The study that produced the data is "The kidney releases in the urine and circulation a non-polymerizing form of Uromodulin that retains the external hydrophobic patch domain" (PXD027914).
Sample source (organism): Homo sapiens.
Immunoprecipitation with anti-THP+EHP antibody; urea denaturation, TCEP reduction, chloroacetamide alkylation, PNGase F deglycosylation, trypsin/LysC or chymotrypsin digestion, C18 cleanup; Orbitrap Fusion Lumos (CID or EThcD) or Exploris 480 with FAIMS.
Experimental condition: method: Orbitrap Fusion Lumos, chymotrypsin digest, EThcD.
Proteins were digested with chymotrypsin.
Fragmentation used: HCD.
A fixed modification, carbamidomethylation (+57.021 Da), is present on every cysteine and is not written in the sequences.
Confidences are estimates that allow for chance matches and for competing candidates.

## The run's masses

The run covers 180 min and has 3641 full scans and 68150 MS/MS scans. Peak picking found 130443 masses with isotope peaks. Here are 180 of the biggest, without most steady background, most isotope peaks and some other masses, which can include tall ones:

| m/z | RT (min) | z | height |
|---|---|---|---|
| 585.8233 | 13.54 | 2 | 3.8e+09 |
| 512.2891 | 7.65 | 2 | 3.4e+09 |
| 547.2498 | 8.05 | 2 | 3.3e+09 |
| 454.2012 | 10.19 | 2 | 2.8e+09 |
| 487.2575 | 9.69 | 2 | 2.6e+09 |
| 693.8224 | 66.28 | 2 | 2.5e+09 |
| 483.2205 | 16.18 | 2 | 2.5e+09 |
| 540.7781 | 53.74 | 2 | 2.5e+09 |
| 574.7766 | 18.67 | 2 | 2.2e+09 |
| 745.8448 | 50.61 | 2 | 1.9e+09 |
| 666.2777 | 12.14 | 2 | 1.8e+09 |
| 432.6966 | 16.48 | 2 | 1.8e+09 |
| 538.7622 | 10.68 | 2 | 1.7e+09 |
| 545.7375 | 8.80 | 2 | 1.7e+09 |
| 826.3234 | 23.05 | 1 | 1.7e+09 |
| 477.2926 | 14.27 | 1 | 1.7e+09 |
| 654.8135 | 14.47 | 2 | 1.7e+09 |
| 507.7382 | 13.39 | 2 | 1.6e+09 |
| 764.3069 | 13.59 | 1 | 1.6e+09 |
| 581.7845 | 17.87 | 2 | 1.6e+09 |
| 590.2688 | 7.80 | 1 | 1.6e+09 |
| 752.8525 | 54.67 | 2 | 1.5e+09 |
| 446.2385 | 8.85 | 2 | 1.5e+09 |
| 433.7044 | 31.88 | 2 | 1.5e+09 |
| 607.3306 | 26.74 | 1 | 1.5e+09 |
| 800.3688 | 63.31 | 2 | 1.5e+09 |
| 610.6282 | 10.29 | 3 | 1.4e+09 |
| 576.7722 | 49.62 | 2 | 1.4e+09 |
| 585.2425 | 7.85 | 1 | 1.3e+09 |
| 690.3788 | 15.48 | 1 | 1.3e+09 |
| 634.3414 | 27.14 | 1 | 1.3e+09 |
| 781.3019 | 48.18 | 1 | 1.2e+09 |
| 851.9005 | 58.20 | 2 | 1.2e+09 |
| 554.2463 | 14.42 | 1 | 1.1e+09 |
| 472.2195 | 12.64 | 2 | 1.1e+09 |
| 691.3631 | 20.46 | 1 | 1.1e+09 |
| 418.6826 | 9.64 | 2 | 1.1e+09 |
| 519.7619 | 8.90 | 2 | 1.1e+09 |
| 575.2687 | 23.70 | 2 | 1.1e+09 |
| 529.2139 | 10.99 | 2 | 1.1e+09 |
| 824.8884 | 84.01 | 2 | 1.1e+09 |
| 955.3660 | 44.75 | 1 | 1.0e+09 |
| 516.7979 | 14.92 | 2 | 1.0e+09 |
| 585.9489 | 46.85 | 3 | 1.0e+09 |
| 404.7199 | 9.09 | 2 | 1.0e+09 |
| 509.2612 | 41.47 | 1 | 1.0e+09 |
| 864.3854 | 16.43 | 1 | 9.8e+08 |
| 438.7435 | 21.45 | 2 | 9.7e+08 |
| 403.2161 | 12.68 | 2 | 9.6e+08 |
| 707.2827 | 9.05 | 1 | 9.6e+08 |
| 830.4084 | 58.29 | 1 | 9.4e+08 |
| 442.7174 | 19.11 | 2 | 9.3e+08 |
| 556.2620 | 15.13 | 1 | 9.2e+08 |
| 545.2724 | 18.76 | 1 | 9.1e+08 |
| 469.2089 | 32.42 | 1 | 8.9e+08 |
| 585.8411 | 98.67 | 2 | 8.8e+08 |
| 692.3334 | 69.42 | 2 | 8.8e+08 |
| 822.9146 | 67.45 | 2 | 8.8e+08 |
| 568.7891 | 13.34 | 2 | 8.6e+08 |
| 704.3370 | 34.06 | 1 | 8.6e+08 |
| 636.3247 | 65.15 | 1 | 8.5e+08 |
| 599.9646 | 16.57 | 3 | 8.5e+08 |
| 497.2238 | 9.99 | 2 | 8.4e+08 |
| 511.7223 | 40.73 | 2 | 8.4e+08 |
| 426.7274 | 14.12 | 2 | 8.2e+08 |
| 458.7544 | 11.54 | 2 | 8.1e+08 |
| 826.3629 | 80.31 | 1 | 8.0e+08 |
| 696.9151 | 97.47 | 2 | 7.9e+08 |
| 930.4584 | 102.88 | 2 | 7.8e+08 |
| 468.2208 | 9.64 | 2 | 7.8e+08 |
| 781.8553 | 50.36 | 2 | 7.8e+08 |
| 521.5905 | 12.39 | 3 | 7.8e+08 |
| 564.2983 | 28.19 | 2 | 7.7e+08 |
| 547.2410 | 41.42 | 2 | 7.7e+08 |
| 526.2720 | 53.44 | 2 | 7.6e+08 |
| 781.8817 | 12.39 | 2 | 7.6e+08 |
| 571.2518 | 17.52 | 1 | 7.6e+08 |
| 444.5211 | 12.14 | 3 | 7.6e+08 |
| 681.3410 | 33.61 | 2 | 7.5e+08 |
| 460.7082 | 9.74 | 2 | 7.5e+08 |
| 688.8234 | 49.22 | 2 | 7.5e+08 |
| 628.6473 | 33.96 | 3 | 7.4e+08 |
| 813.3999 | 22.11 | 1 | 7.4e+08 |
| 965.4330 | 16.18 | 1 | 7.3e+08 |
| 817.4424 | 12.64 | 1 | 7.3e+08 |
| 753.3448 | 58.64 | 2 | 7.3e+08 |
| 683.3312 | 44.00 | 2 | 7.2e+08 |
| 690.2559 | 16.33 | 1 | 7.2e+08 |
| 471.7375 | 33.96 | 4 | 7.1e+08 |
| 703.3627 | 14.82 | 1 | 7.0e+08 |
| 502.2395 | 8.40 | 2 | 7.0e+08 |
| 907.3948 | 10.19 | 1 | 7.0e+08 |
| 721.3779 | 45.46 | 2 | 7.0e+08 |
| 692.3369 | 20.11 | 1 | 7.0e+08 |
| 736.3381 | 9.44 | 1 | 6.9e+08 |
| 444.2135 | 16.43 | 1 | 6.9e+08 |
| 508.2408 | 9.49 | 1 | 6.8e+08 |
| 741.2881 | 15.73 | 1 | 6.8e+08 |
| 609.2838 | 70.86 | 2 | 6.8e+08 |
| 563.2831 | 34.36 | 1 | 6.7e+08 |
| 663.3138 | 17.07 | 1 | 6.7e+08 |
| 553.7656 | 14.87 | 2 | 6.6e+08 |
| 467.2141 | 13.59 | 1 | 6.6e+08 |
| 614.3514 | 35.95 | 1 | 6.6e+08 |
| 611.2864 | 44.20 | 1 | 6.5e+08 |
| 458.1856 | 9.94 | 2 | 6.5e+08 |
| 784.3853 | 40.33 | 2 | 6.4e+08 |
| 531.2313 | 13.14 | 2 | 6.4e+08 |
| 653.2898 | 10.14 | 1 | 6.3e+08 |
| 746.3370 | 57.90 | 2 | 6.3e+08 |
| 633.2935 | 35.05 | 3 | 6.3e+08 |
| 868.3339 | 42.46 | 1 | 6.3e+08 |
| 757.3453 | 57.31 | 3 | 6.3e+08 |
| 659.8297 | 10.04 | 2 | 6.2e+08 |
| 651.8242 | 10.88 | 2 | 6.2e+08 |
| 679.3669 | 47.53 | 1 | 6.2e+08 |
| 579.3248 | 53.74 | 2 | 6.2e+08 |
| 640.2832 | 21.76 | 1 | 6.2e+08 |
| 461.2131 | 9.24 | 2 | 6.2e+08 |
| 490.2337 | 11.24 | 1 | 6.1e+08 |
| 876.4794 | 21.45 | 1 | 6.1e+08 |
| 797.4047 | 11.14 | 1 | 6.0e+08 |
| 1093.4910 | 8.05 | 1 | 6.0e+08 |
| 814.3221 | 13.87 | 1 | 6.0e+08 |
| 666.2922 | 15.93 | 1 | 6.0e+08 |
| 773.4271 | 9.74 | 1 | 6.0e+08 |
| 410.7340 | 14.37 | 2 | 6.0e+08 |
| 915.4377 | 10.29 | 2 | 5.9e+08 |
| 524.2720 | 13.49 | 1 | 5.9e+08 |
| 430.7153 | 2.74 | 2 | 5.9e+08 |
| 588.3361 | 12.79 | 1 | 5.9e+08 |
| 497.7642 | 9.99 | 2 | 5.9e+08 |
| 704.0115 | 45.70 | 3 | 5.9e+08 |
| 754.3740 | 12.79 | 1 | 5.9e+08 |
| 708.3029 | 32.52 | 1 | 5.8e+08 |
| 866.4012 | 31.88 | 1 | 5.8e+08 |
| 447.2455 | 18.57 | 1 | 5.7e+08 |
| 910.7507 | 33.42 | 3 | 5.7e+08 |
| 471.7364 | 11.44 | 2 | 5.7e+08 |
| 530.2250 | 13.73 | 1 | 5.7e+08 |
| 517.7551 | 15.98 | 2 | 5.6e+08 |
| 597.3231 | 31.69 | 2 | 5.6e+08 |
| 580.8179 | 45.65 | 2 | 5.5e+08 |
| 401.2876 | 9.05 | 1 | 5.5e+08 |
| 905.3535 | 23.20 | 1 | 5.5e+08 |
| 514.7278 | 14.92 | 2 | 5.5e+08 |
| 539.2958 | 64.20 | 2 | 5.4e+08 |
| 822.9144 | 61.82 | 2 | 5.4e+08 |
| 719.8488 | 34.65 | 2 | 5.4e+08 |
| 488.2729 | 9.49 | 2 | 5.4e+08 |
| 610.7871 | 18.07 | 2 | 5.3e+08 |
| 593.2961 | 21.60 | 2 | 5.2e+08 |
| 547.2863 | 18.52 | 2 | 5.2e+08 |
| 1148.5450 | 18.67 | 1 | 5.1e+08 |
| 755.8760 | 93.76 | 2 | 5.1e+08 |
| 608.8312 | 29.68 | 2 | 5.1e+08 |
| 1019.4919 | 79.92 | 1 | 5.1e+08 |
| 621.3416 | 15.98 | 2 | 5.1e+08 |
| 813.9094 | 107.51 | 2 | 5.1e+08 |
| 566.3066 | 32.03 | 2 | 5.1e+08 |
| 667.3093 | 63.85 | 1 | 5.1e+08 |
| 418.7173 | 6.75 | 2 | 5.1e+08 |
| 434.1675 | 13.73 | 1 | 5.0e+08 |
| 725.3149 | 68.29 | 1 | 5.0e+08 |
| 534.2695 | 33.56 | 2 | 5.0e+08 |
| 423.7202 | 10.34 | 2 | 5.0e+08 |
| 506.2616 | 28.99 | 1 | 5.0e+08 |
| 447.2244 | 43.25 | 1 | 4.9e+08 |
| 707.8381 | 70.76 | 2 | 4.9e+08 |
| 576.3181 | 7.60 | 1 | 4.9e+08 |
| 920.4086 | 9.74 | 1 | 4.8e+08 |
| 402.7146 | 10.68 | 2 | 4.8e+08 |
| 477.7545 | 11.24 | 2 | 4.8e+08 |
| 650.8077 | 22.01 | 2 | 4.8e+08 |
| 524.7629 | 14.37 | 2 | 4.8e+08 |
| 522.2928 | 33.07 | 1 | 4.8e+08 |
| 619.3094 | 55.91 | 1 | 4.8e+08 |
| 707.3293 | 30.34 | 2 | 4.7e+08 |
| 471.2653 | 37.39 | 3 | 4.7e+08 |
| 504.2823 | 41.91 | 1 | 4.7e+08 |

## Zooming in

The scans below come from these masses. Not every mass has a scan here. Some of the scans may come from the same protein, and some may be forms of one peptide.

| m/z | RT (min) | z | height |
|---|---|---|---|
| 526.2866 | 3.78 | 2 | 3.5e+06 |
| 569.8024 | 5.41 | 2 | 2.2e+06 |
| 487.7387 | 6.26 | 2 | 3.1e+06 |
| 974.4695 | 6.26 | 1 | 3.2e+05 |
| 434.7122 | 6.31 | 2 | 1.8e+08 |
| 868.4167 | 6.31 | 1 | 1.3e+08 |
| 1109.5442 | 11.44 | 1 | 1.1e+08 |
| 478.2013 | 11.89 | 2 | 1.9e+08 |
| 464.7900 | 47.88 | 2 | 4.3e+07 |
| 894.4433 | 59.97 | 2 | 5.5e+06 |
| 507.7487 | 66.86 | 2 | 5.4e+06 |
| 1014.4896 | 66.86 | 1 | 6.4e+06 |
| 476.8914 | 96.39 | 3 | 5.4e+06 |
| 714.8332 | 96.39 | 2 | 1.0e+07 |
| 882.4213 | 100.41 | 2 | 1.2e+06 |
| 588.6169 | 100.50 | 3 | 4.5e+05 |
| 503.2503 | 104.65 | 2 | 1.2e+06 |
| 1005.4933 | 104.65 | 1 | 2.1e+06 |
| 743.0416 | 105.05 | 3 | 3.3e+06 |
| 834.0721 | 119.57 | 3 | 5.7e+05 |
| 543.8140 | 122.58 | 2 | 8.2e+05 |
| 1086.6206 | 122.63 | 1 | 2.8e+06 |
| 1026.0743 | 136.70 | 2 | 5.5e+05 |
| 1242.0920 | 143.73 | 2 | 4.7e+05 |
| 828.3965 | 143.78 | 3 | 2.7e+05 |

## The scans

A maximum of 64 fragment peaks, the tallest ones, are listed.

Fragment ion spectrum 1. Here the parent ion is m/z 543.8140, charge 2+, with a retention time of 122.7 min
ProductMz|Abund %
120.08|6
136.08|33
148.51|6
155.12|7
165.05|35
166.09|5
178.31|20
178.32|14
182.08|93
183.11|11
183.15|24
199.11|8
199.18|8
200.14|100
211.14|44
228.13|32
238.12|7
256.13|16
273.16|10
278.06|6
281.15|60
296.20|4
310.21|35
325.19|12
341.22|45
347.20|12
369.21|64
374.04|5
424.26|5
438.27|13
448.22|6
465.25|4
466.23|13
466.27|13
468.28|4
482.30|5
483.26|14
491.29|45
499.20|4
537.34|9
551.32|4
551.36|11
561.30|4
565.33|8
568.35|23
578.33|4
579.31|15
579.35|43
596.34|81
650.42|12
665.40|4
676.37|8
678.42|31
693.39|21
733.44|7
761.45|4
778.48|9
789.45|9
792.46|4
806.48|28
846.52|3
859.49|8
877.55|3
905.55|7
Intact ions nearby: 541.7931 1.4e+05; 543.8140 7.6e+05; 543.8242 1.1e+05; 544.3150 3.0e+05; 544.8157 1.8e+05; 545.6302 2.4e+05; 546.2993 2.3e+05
Likeliest peptide: NLPTGIPIVY (99%)
Source protein: Phosphoglycerate mutase 1 (PGAM1, P18669) (or a close relative)
Interpreted peaks: imm. Y 136.08; y1+ 182.08; int. LP-CO 183.15; int. PT 199.11; a2+ 200.14; int. LP 211.14; b2+ 228.13; int. PTG-H2O 238.12; int. PTG 256.13; y2+ 281.15; int. PIV 310.21; b3+ 325.19; int. LPTG 369.21; b5-H2O+ 465.25; b5-NH3+ 466.23; int. PTGIP 466.27; b5+ 483.26; y4+ 491.29; a6+ 568.35; b6-H2O+ 578.33; b6-NH3+ 579.31; int. PTGIPI 579.35; b6+ 596.34; a7+ 665.40; b7-NH3+ 676.37; b7+ 693.39; a8+ 778.48; b8-NH3+ 789.45; b8+ 806.48; y8+ 859.49; a9+ 877.55; b9+ 905.55

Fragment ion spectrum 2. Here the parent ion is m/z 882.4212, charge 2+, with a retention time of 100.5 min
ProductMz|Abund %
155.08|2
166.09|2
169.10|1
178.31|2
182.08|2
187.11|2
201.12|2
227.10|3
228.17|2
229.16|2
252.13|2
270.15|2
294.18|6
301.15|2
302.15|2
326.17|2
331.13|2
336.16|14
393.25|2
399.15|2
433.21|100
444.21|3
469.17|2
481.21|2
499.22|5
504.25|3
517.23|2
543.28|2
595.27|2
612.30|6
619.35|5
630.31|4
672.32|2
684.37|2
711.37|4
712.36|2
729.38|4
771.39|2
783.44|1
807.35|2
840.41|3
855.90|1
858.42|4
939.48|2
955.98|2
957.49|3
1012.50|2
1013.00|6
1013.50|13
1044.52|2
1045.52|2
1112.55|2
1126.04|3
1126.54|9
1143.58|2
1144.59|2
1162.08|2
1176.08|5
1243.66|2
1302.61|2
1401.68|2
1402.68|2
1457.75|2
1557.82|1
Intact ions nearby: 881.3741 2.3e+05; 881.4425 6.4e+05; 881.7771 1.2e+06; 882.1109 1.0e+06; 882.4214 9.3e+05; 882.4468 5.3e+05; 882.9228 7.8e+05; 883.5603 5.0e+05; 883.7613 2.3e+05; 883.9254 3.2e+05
Likeliest peptide: SVNSELVEVSESAPPGY (99%)
Source protein: Protocadherin-19 (PCDH19, Q8TAB3)
Interpreted peaks: int. PG 155.08; b2-H2O+ 169.10; y1+ 182.08; b2+ 187.11; int. PPG 252.13; b3+ 301.15; int. NSE 331.13; y3+ 336.16; y4+ 433.21; int. NSEL 444.21; b5-H2O+ 499.22; y5+ 504.25; b5+ 517.23; b6-H2O+ 612.30; b6+ 630.31; b7-H2O+ 711.37; b7-NH3+ 712.36; b7+ 729.38; y8+ 807.35; b8-H2O+ 840.41; b8+ 858.42; b9-H2O+ 939.48; b9+ 957.49; b10+ 1044.52; b10+ iso1 1045.52

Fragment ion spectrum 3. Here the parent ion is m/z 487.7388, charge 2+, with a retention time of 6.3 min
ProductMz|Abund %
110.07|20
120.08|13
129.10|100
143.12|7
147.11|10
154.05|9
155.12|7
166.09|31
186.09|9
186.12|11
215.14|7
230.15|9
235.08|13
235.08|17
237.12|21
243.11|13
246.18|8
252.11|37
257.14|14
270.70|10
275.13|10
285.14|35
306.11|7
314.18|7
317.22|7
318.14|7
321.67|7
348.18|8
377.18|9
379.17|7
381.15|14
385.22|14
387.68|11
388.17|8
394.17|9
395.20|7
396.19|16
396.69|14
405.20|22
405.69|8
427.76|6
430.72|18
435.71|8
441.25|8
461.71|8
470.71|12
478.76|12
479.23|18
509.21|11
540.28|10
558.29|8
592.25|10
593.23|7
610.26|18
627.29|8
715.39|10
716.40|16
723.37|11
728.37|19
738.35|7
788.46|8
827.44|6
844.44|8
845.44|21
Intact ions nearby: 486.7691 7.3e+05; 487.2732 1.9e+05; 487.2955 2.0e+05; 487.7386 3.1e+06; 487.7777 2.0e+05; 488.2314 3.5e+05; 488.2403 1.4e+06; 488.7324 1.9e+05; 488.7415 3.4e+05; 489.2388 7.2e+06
Likeliest peptide: NHEQTKAF (99%)
Source protein: Protocadherin-19 (PCDH19, Q8TAB3)
Interpreted peaks: imm. H 110.07; imm. F 120.08; y1+ 166.09; b2-NH3+ 235.08; y2+ 237.12; b2+ 252.11; b3+ 381.15; b7-H2O++ 396.19; b7-NH3++ 396.69; b7++ 405.20; y7++ 430.72; p-NH3++ 479.23; b4+ 509.21; b5-H2O+ 592.25; b5-NH3+ 593.23; b5+ 610.26; y6+ 723.37; b6+ 738.35

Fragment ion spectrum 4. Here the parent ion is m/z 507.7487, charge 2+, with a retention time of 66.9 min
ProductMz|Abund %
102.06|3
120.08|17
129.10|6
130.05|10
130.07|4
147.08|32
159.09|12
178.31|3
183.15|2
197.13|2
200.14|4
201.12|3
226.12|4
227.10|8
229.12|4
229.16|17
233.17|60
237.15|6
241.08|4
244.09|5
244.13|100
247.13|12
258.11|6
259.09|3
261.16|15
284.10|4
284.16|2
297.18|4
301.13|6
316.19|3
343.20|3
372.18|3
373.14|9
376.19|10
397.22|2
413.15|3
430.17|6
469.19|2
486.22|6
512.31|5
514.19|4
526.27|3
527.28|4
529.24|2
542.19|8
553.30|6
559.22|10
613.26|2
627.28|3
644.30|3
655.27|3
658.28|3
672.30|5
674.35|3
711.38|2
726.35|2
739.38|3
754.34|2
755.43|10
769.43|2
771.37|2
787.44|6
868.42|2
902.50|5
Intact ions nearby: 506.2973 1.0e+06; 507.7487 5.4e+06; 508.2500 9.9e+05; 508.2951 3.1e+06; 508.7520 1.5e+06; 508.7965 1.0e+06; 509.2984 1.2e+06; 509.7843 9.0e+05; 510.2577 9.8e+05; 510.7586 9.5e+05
Likeliest peptide: WNEEIVPQ (99%)
Source protein: Phosphoglycerate mutase 1 (PGAM1, P18669) (or a close relative)
Interpreted peaks: imm. E 102.06; y1-NH3+ 130.05; y1+ 147.08; imm. W 159.09; int. VP 197.13; y2-H2O+ 226.12; y2-NH3+ 227.10; int. EE-H2O 241.08; int. NE 244.09; y2+ 244.13; int. EE 259.09; b2-NH3+ 284.10; b2+ 301.13; y3+ 343.20; int. EEI 372.18; int. NEE 373.14; b3-NH3+ 413.15; b3+ 430.17; int. NEEI 486.22; b4-NH3+ 542.19; b4+ 559.22; a5+ 644.30; b5-NH3+ 655.27; b5+ 672.30; b6-NH3+ 754.34; b6+ 771.37; b7+ 868.42

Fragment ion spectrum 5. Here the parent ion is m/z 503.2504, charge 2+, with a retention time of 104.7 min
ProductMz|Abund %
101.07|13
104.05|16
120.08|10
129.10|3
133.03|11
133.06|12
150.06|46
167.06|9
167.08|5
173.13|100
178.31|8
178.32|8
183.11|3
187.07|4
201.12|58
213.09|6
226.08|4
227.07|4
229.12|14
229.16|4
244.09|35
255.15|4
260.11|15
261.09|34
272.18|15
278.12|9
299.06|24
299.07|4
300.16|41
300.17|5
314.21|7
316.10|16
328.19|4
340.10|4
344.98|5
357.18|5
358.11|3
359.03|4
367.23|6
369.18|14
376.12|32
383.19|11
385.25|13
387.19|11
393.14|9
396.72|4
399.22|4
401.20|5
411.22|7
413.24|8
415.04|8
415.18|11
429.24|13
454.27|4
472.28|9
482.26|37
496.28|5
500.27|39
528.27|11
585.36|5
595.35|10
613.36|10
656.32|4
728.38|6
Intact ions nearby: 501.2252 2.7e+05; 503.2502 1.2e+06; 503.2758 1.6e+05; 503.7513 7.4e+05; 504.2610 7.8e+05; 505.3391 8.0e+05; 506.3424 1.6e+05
Likeliest peptide: TVLDAIDQM (99%)
Source protein: Phosphoglycerate mutase 1 (PGAM1, P18669) (or a close relative)
Interpreted peaks: imm. Q 101.07; imm. M 104.05; y1+ 150.06; a2+ 173.13; b2-H2O+ 183.11; int. DA 187.07; b2+ 201.12; int. LD 229.12; int. DQ 244.09; y2-H2O+ 260.11; y2-NH3+ 261.09; y2+ 278.12; int. LDA 300.16; b3+ 314.21; int. VLD 328.19; int. IDQ 357.18; y3-NH3+ 376.12; y3+ 393.14; int. VLDA 399.22; b4-H2O+ 411.22; int. LDAI 413.24; int. DAID 415.18; b4+ 429.24; a5+ 472.28; b5-H2O+ 482.26; b5+ 500.27; a6+ 585.36; b6-H2O+ 595.35; b6+ 613.36; b7+ 728.38

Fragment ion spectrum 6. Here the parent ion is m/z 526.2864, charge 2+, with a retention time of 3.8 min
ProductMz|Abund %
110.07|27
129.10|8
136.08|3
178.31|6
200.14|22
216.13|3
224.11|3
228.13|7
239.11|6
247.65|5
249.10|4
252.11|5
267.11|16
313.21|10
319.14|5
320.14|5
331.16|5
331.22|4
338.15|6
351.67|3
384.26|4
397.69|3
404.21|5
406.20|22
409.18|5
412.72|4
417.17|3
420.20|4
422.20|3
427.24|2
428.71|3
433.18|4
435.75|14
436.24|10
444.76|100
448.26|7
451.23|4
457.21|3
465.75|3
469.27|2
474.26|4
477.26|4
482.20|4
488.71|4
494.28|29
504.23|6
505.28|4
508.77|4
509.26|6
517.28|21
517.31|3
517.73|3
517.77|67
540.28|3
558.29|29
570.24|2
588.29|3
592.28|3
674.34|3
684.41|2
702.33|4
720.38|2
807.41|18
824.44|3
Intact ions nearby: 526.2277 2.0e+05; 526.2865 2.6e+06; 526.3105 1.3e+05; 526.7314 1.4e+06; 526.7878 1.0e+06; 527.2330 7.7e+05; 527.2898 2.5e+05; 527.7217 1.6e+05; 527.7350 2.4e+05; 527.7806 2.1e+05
Likeliest peptide: NISKDRRY (98%)
Source protein: Phosphoglycerate mutase 1 (PGAM1, P18669) (or a close relative)
Interpreted peaks: imm. Y 136.08; a2+ 200.14; int. SK 216.13; b2+ 228.13; int. RR 313.21; int. SKD 331.16; y6-NH3++ 404.21; y6++ 412.72; b7-NH3++ 427.24; b7++ 435.75; y7++ 469.27; y3-NH3+ 477.26; y3+ 494.28; p-H2O++ 517.28; p-NH3++ 517.77; b5-H2O+ 540.28; b5+ 558.29; y4-NH3+ 592.28; y5-NH3+ 720.38; y6-NH3+ 807.41; y6+ 824.44

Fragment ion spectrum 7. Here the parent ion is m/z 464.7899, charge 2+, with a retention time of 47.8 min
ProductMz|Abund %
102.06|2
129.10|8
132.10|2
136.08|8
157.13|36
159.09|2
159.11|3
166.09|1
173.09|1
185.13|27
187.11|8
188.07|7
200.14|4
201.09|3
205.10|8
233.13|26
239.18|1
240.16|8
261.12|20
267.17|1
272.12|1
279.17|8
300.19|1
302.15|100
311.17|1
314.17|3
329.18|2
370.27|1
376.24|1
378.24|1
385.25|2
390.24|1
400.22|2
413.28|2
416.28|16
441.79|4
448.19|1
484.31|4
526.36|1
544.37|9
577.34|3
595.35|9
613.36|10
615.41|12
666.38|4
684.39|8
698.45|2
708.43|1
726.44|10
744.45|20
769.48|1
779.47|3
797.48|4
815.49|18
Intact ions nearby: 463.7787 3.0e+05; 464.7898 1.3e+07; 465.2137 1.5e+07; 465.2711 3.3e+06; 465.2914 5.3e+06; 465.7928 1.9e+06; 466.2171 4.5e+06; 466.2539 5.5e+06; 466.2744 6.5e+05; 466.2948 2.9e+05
Likeliest peptide: none found

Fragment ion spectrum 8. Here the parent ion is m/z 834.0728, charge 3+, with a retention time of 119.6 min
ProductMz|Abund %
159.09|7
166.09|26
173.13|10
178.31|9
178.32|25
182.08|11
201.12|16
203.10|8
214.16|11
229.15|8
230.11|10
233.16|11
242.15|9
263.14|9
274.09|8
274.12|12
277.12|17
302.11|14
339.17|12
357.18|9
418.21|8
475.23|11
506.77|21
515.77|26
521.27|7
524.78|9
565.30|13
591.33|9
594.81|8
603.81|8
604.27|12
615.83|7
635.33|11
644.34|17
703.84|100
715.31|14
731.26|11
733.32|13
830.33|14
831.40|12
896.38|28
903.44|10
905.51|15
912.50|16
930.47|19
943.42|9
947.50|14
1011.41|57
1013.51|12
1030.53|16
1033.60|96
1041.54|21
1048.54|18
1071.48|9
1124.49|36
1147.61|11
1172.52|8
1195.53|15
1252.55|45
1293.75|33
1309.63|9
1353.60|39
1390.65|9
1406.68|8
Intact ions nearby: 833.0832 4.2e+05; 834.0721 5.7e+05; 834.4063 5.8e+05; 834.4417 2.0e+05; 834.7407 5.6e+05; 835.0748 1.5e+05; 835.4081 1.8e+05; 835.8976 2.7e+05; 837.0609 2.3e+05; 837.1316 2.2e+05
Likeliest peptide: QIDPHSGLVTVTGALDYEEGHVY (99%)
Source protein: Protocadherin-19 (PCDH19, Q8TAB3)
Interpreted peaks: int. VT-CO 173.13; y1+ 182.08; int. VT 201.12; a2+ 214.16; int. TGA 230.11; b2+ 242.15; y2-H2O+ 263.14; b3-H2O+ 339.17; b3+ 357.18; y3+ 418.21; y4+ 475.23; b10-H2O++ 515.77; b10++ 524.78; b11-H2O++ 565.30; int. PHSGLV 591.33; y5+ 604.27; b12-H2O++ 615.83; b13-H2O++ 644.34; y6-H2O+ 715.31; y6+ 733.32; b8-NH3+ 831.40; y7+ 896.38; b9-NH3+ 930.47; b9+ 947.50; y8+ 1011.41; b10-H2O+ 1030.53; b10+ 1048.54; y9+ 1124.49; b11+ 1147.61; y10+ 1195.53; y11+ 1252.55; y12+ 1353.60

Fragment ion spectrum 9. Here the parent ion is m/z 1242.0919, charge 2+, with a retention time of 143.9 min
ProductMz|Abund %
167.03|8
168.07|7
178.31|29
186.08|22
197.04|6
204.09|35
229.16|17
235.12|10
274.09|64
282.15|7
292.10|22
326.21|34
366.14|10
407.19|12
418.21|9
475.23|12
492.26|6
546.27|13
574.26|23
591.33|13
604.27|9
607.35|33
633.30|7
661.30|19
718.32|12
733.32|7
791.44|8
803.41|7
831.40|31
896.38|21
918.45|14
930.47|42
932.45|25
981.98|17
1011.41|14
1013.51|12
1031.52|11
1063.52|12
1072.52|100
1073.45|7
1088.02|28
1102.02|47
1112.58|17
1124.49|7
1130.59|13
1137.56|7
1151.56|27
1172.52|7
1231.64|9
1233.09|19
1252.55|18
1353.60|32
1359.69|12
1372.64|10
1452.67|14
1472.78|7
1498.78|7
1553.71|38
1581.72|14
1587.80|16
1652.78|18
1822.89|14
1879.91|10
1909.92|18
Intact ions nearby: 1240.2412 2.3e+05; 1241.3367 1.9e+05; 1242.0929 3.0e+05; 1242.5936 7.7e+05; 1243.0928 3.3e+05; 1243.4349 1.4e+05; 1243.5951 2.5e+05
Compared with scan 8, the neutral mass is about 17.03 Da lighter. Recurring here: scan 8's y4+, y5+, y6+, y7+, y8+, y9+, y11+ and y12+. Shifted by that mass: scan 8's b9+ to 930.47, b10+ to 1031.52, b11+ to 1130.59.
Likeliest peptide: (pyro)-QIDPHSGLVTVTGALDYEEGHVY (99%)
Source protein: Protocadherin-19 (PCDH19, Q8TAB3)
Interpreted peaks: int. PH 235.12; y3+ 418.21; y4+ 475.23; int. PHSGL 492.26; a5+ 546.27; b5+ 574.26; int. PHSGLV 591.33; y5+ 604.27; a6+ 633.30; b6+ 661.30; b7+ 718.32; y6+ 733.32; a8+ 803.41; b8+ 831.40; y7+ 896.38; b9+ 930.47; y8+ 1011.41; b10-H2O+ 1013.51; b10+ 1031.52; y20-H2O++ 1063.52; y20++ 1072.52; b21++ 1102.02; b11-H2O+ 1112.58; y9+ 1124.49; b11+ 1130.59; b22++ 1151.56; b12+ 1231.64; p-H2O++ 1233.09; y11+ 1252.55; y12+ 1353.60; b14+ 1359.69; y13+ 1452.67; b15+ 1472.78; y14+ 1553.71; b16+ 1587.80; y15+ 1652.78; y17+ 1822.89; b18+ 1879.91; y18+ 1909.92

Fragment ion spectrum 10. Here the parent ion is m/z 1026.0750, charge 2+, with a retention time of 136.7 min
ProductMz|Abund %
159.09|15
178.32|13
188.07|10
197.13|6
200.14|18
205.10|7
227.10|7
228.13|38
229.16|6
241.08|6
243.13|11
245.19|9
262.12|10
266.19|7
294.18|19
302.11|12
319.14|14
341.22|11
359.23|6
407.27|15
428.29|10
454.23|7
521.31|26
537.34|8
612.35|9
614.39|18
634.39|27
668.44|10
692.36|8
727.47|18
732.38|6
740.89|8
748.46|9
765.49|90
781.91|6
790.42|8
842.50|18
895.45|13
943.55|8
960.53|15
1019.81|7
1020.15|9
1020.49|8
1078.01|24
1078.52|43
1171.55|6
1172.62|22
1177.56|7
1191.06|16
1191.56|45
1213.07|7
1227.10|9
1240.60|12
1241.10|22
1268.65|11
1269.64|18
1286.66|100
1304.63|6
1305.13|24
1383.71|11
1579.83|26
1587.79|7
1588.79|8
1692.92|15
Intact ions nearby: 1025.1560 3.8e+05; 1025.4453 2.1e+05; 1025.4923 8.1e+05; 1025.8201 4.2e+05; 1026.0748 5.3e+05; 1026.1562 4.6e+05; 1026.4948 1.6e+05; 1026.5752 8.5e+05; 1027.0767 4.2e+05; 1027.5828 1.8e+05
Likeliest peptide: KVTVSVLDTNDNPPVINLL (99%)
Source protein: Protocadherin-19 (PCDH19, Q8TAB3)
Interpreted peaks: int. PV 197.13; int. IN-CO 200.14; int. IN 228.13; y2+ 245.19; int. PPV 294.18; y3-H2O+ 341.22; y3+ 359.23; int. PPVI 407.27; b4+ 428.29; int. PPVIN 521.31; int. PVINL 537.34; b6+ 614.39; int. PPVINL 634.39; y6+ 668.44; b13++ 692.36; b7+ 727.47; b14-NH3++ 732.38; b14++ 740.89; y7-NH3+ 748.46; y7+ 765.49; b15-NH3++ 781.91; b15++ 790.42; b8+ 842.50; b9+ 943.55; b18++ 960.53; b11+ 1172.62; b12-H2O+ 1268.65; b12-NH3+ 1269.64; b12+ 1286.66; b13+ 1383.71; b15+ 1579.83; b16+ 1692.92

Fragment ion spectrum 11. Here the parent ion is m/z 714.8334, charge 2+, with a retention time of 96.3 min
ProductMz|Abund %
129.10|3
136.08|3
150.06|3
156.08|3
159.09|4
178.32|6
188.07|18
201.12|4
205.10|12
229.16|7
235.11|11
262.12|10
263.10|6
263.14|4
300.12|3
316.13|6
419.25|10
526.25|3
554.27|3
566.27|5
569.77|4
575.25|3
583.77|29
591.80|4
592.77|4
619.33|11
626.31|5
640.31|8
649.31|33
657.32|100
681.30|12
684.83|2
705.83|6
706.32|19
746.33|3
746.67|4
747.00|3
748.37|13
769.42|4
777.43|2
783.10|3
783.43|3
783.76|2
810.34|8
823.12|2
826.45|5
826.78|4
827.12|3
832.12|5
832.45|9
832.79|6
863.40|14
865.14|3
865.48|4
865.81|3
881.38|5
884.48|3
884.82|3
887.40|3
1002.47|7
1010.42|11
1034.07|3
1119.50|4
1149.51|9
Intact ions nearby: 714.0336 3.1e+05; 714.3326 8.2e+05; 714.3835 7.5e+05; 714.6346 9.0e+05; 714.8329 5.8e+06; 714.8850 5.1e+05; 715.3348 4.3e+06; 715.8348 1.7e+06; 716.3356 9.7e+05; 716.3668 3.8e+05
Likeliest peptide: DFFRDEAERIM (90%)
Interpreted peaks: y1+ 150.06; a2+ 235.11; b2+ 263.10; y2+ 263.14; y3+ 419.25; b4+ 566.27; b9-NH3++ 575.25; b9++ 583.77; y5+ 619.33; b10++ 640.31; y10++ 657.32; b5+ 681.30; p-H2O++ 705.83; p-NH3++ 706.32; y6+ 748.37; b6+ 810.34; y7+ 863.40; b7+ 881.38; y8-NH3+ 1002.47; b8+ 1010.42; b9-NH3+ 1149.51

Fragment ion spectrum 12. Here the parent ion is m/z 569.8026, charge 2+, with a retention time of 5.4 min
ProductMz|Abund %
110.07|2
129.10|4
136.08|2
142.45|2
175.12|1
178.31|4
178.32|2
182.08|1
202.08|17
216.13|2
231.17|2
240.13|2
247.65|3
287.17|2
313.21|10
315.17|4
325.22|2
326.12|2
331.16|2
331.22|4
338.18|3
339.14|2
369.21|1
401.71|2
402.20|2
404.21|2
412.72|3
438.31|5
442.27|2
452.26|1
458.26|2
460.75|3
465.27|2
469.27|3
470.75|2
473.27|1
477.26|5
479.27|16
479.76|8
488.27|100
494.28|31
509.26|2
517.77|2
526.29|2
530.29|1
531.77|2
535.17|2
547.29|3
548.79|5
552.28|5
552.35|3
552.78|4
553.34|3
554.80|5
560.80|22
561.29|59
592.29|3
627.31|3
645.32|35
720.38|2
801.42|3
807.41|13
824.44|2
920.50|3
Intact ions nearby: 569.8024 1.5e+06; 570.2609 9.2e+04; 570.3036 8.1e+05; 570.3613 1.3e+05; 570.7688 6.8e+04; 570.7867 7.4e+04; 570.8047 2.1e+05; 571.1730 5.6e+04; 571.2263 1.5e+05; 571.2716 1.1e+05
Against scan 6, the neutral mass is about 87.03 Da heavier. Recurring here: that scan's y3+, y6+, y6++ and y7++. Shifted by that mass, divided by the ion's charge: that scan's b2+ to 315.17 (b3+ here), b5+ to 645.32 (b6+ here), b7++ to 479.27 (b8++ here).
Likeliest peptide: SNISKDRRY (99%)
Source protein: Phosphoglycerate mutase 1 (PGAM1, P18669) (or a close relative)
Interpreted peaks: imm. Y 136.08; y1+ 182.08; b2+ 202.08; int. SK 216.13; a3+ 287.17; int. RR 313.21; b3+ 315.17; int. SKD 331.16; y2+ 338.18; y5++ 369.21; b4+ 402.20; y6-NH3++ 404.21; y6++ 412.72; y7-NH3++ 460.75; y7++ 469.27; b8-NH3++ 470.75; y3-NH3+ 477.26; b8++ 479.27; y3+ 494.28; y8-NH3++ 517.77; y8++ 526.29; b5+ 530.29; p-H2O++ 560.80; p-NH3++ 561.29; y4-NH3+ 592.29; b6-H2O+ 627.31; b6+ 645.32; y5-NH3+ 720.38; b7+ 801.42; y6-NH3+ 807.41; y6+ 824.44; y7-NH3+ 920.50

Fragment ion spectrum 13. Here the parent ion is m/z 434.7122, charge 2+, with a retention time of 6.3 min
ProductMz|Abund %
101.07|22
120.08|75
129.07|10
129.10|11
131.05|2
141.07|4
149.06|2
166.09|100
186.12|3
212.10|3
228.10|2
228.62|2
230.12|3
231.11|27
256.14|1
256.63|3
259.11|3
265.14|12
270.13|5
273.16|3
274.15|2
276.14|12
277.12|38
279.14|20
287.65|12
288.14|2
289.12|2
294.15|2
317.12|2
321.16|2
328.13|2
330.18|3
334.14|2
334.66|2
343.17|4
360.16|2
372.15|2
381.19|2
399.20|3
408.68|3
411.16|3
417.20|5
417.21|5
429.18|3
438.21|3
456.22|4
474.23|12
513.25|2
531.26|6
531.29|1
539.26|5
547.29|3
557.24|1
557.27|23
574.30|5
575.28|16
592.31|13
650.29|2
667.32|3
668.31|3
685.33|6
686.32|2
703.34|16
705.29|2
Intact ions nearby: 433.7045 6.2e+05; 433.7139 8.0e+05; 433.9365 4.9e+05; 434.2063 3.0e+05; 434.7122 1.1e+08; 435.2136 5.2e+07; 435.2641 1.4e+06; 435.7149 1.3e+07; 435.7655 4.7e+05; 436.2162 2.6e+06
Likeliest peptide: KGSGSGTQF (99%)
Interpreted peaks: imm. Q 101.07; imm. F 120.08; y1+ 166.09; b2+ 186.12; int. TQ-H2O 212.10; b6-H2O++ 228.62; int. TQ 230.12; b3+ 273.16; y2-H2O+ 276.14; y2-NH3+ 277.12; b7-H2O++ 279.14; int. GSGS 289.12; y2+ 294.15; b4+ 330.18; b8-H2O++ 343.17; b5-H2O+ 399.20; b5+ 417.21; b6-H2O+ 456.22; b6+ 474.23; a7+ 547.29; b7-H2O+ 557.27; b7+ 575.28; b8-H2O+ 685.33; b8-NH3+ 686.32; b8+ 703.34

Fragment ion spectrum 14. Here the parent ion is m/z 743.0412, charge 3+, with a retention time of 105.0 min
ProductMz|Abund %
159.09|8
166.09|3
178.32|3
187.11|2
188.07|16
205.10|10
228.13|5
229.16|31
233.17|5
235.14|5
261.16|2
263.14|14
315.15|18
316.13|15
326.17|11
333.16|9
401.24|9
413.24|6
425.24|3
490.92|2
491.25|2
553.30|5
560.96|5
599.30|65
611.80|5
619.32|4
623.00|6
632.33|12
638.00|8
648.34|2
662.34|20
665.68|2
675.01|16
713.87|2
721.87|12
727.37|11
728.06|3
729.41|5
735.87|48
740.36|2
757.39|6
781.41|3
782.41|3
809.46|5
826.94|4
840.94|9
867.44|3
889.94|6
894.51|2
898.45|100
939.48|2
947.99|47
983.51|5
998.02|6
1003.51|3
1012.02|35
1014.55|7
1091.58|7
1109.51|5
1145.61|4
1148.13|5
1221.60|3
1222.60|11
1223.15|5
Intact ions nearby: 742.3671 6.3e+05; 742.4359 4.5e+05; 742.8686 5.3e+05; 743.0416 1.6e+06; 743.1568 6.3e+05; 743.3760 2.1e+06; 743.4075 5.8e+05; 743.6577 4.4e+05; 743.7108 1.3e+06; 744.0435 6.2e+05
Likeliest peptide: none found

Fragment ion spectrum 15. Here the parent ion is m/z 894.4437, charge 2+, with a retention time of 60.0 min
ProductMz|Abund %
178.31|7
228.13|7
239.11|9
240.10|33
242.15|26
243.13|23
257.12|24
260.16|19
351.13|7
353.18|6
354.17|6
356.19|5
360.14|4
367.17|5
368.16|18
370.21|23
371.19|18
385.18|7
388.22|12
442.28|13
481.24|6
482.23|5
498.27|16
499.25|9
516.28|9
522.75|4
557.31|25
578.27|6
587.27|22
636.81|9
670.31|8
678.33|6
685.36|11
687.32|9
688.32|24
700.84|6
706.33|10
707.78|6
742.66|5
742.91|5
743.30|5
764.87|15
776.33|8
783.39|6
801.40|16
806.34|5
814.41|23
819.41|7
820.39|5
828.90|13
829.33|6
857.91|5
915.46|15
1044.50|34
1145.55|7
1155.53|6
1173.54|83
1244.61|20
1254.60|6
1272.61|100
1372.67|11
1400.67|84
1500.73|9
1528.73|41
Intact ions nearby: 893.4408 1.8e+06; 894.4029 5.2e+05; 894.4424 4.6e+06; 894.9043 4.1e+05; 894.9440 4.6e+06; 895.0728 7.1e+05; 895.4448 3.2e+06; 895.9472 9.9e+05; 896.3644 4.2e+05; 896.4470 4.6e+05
Likeliest peptide: TRAIDQETEEVQQQL (99%)
Source protein: Apolipoprotein A-V (APOA5, Q6Q788)
Interpreted peaks: int. VQ 228.13; y2-H2O+ 242.15; y2-NH3+ 243.13; int. QQ 257.12; y2+ 260.16; int. VQQ 356.19; int. ETE 360.14; y3-H2O+ 370.21; y3-NH3+ 371.19; int. QQQ 385.18; y3+ 388.22; b4+ 442.28; y4-H2O+ 498.27; y4-NH3+ 499.25; y4+ 516.28; b9++ 522.75; b5+ 557.31; b10-H2O++ 578.27; b10++ 587.27; b11++ 636.81; b6+ 685.36; b12++ 700.84; b13++ 764.87; b7+ 814.41; b14-NH3++ 820.39; b14++ 828.90; b8+ 915.46; b9+ 1044.50; a10+ 1145.55; b10-H2O+ 1155.53; b10+ 1173.54; a11+ 1244.61; b11-H2O+ 1254.60; b11+ 1272.61; a12+ 1372.67; b12+ 1400.67; a13+ 1500.73; b13+ 1528.73

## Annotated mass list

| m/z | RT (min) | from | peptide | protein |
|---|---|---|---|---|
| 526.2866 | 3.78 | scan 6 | NISKDRRY | PGAM1 (or a close relative) |
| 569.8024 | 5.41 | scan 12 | SNISKDRRY | PGAM1 (or a close relative) |
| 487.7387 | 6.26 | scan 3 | NHEQTKAF | PCDH19 |
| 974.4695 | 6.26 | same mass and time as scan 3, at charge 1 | NHEQTKAF | PCDH19 |
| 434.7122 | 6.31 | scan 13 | KGSGSGTQF | - |
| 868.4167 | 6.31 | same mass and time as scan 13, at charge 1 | KGSGSGTQF | - |
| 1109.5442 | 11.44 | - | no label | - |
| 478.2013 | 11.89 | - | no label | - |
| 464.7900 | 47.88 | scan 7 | no label | - |
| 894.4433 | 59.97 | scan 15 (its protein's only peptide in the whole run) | TRAIDQETEEVQQQL | APOA5 (rests on one peptide) |
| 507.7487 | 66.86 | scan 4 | WNEEIVPQ | PGAM1 (or a close relative) |
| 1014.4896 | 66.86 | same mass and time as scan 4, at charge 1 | WNEEIVPQ | PGAM1 (or a close relative) |
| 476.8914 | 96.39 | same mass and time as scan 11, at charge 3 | DFFRDEAERIM | - |
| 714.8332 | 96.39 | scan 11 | DFFRDEAERIM | - |
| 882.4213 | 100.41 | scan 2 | SVNSELVEVSESAPPGY | PCDH19 |
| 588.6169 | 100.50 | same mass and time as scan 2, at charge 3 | SVNSELVEVSESAPPGY | PCDH19 |
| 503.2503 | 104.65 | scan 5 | TVLDAIDQM | PGAM1 (or a close relative) |
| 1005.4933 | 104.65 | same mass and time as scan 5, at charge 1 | TVLDAIDQM | PGAM1 (or a close relative) |
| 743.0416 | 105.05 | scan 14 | no label | - |
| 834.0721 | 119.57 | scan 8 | QIDPHSGLVTVTGALDYEEGHVY | PCDH19 |
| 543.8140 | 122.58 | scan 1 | NLPTGIPIVY | PGAM1 (or a close relative) |
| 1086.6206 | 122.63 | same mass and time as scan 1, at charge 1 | NLPTGIPIVY | PGAM1 (or a close relative) |
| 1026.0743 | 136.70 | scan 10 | KVTVSVLDTNDNPPVINLL | PCDH19 |
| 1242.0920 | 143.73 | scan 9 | (pyro)-QIDPHSGLVTVTGALDYEEGHVY | PCDH19 |
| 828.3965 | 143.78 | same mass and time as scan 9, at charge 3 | (pyro)-QIDPHSGLVTVTGALDYEEGHVY | PCDH19 |

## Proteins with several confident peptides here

- Scans 1, 4, 5, 6 and 12: 5 peptides of Phosphoglycerate mutase 1 (PGAM1, P18669). These scans cover residues 69-77, 134-142, 167-174 and 209-218 of its 254 residues. Each could also come from a close relative.
- Scans 2, 3, 8, 9 and 10: 4 peptides of Protocadherin-19 (PCDH19, Q8TAB3). These scans cover residues 290-312, 331-366 and 522-529 of its 1148 residues.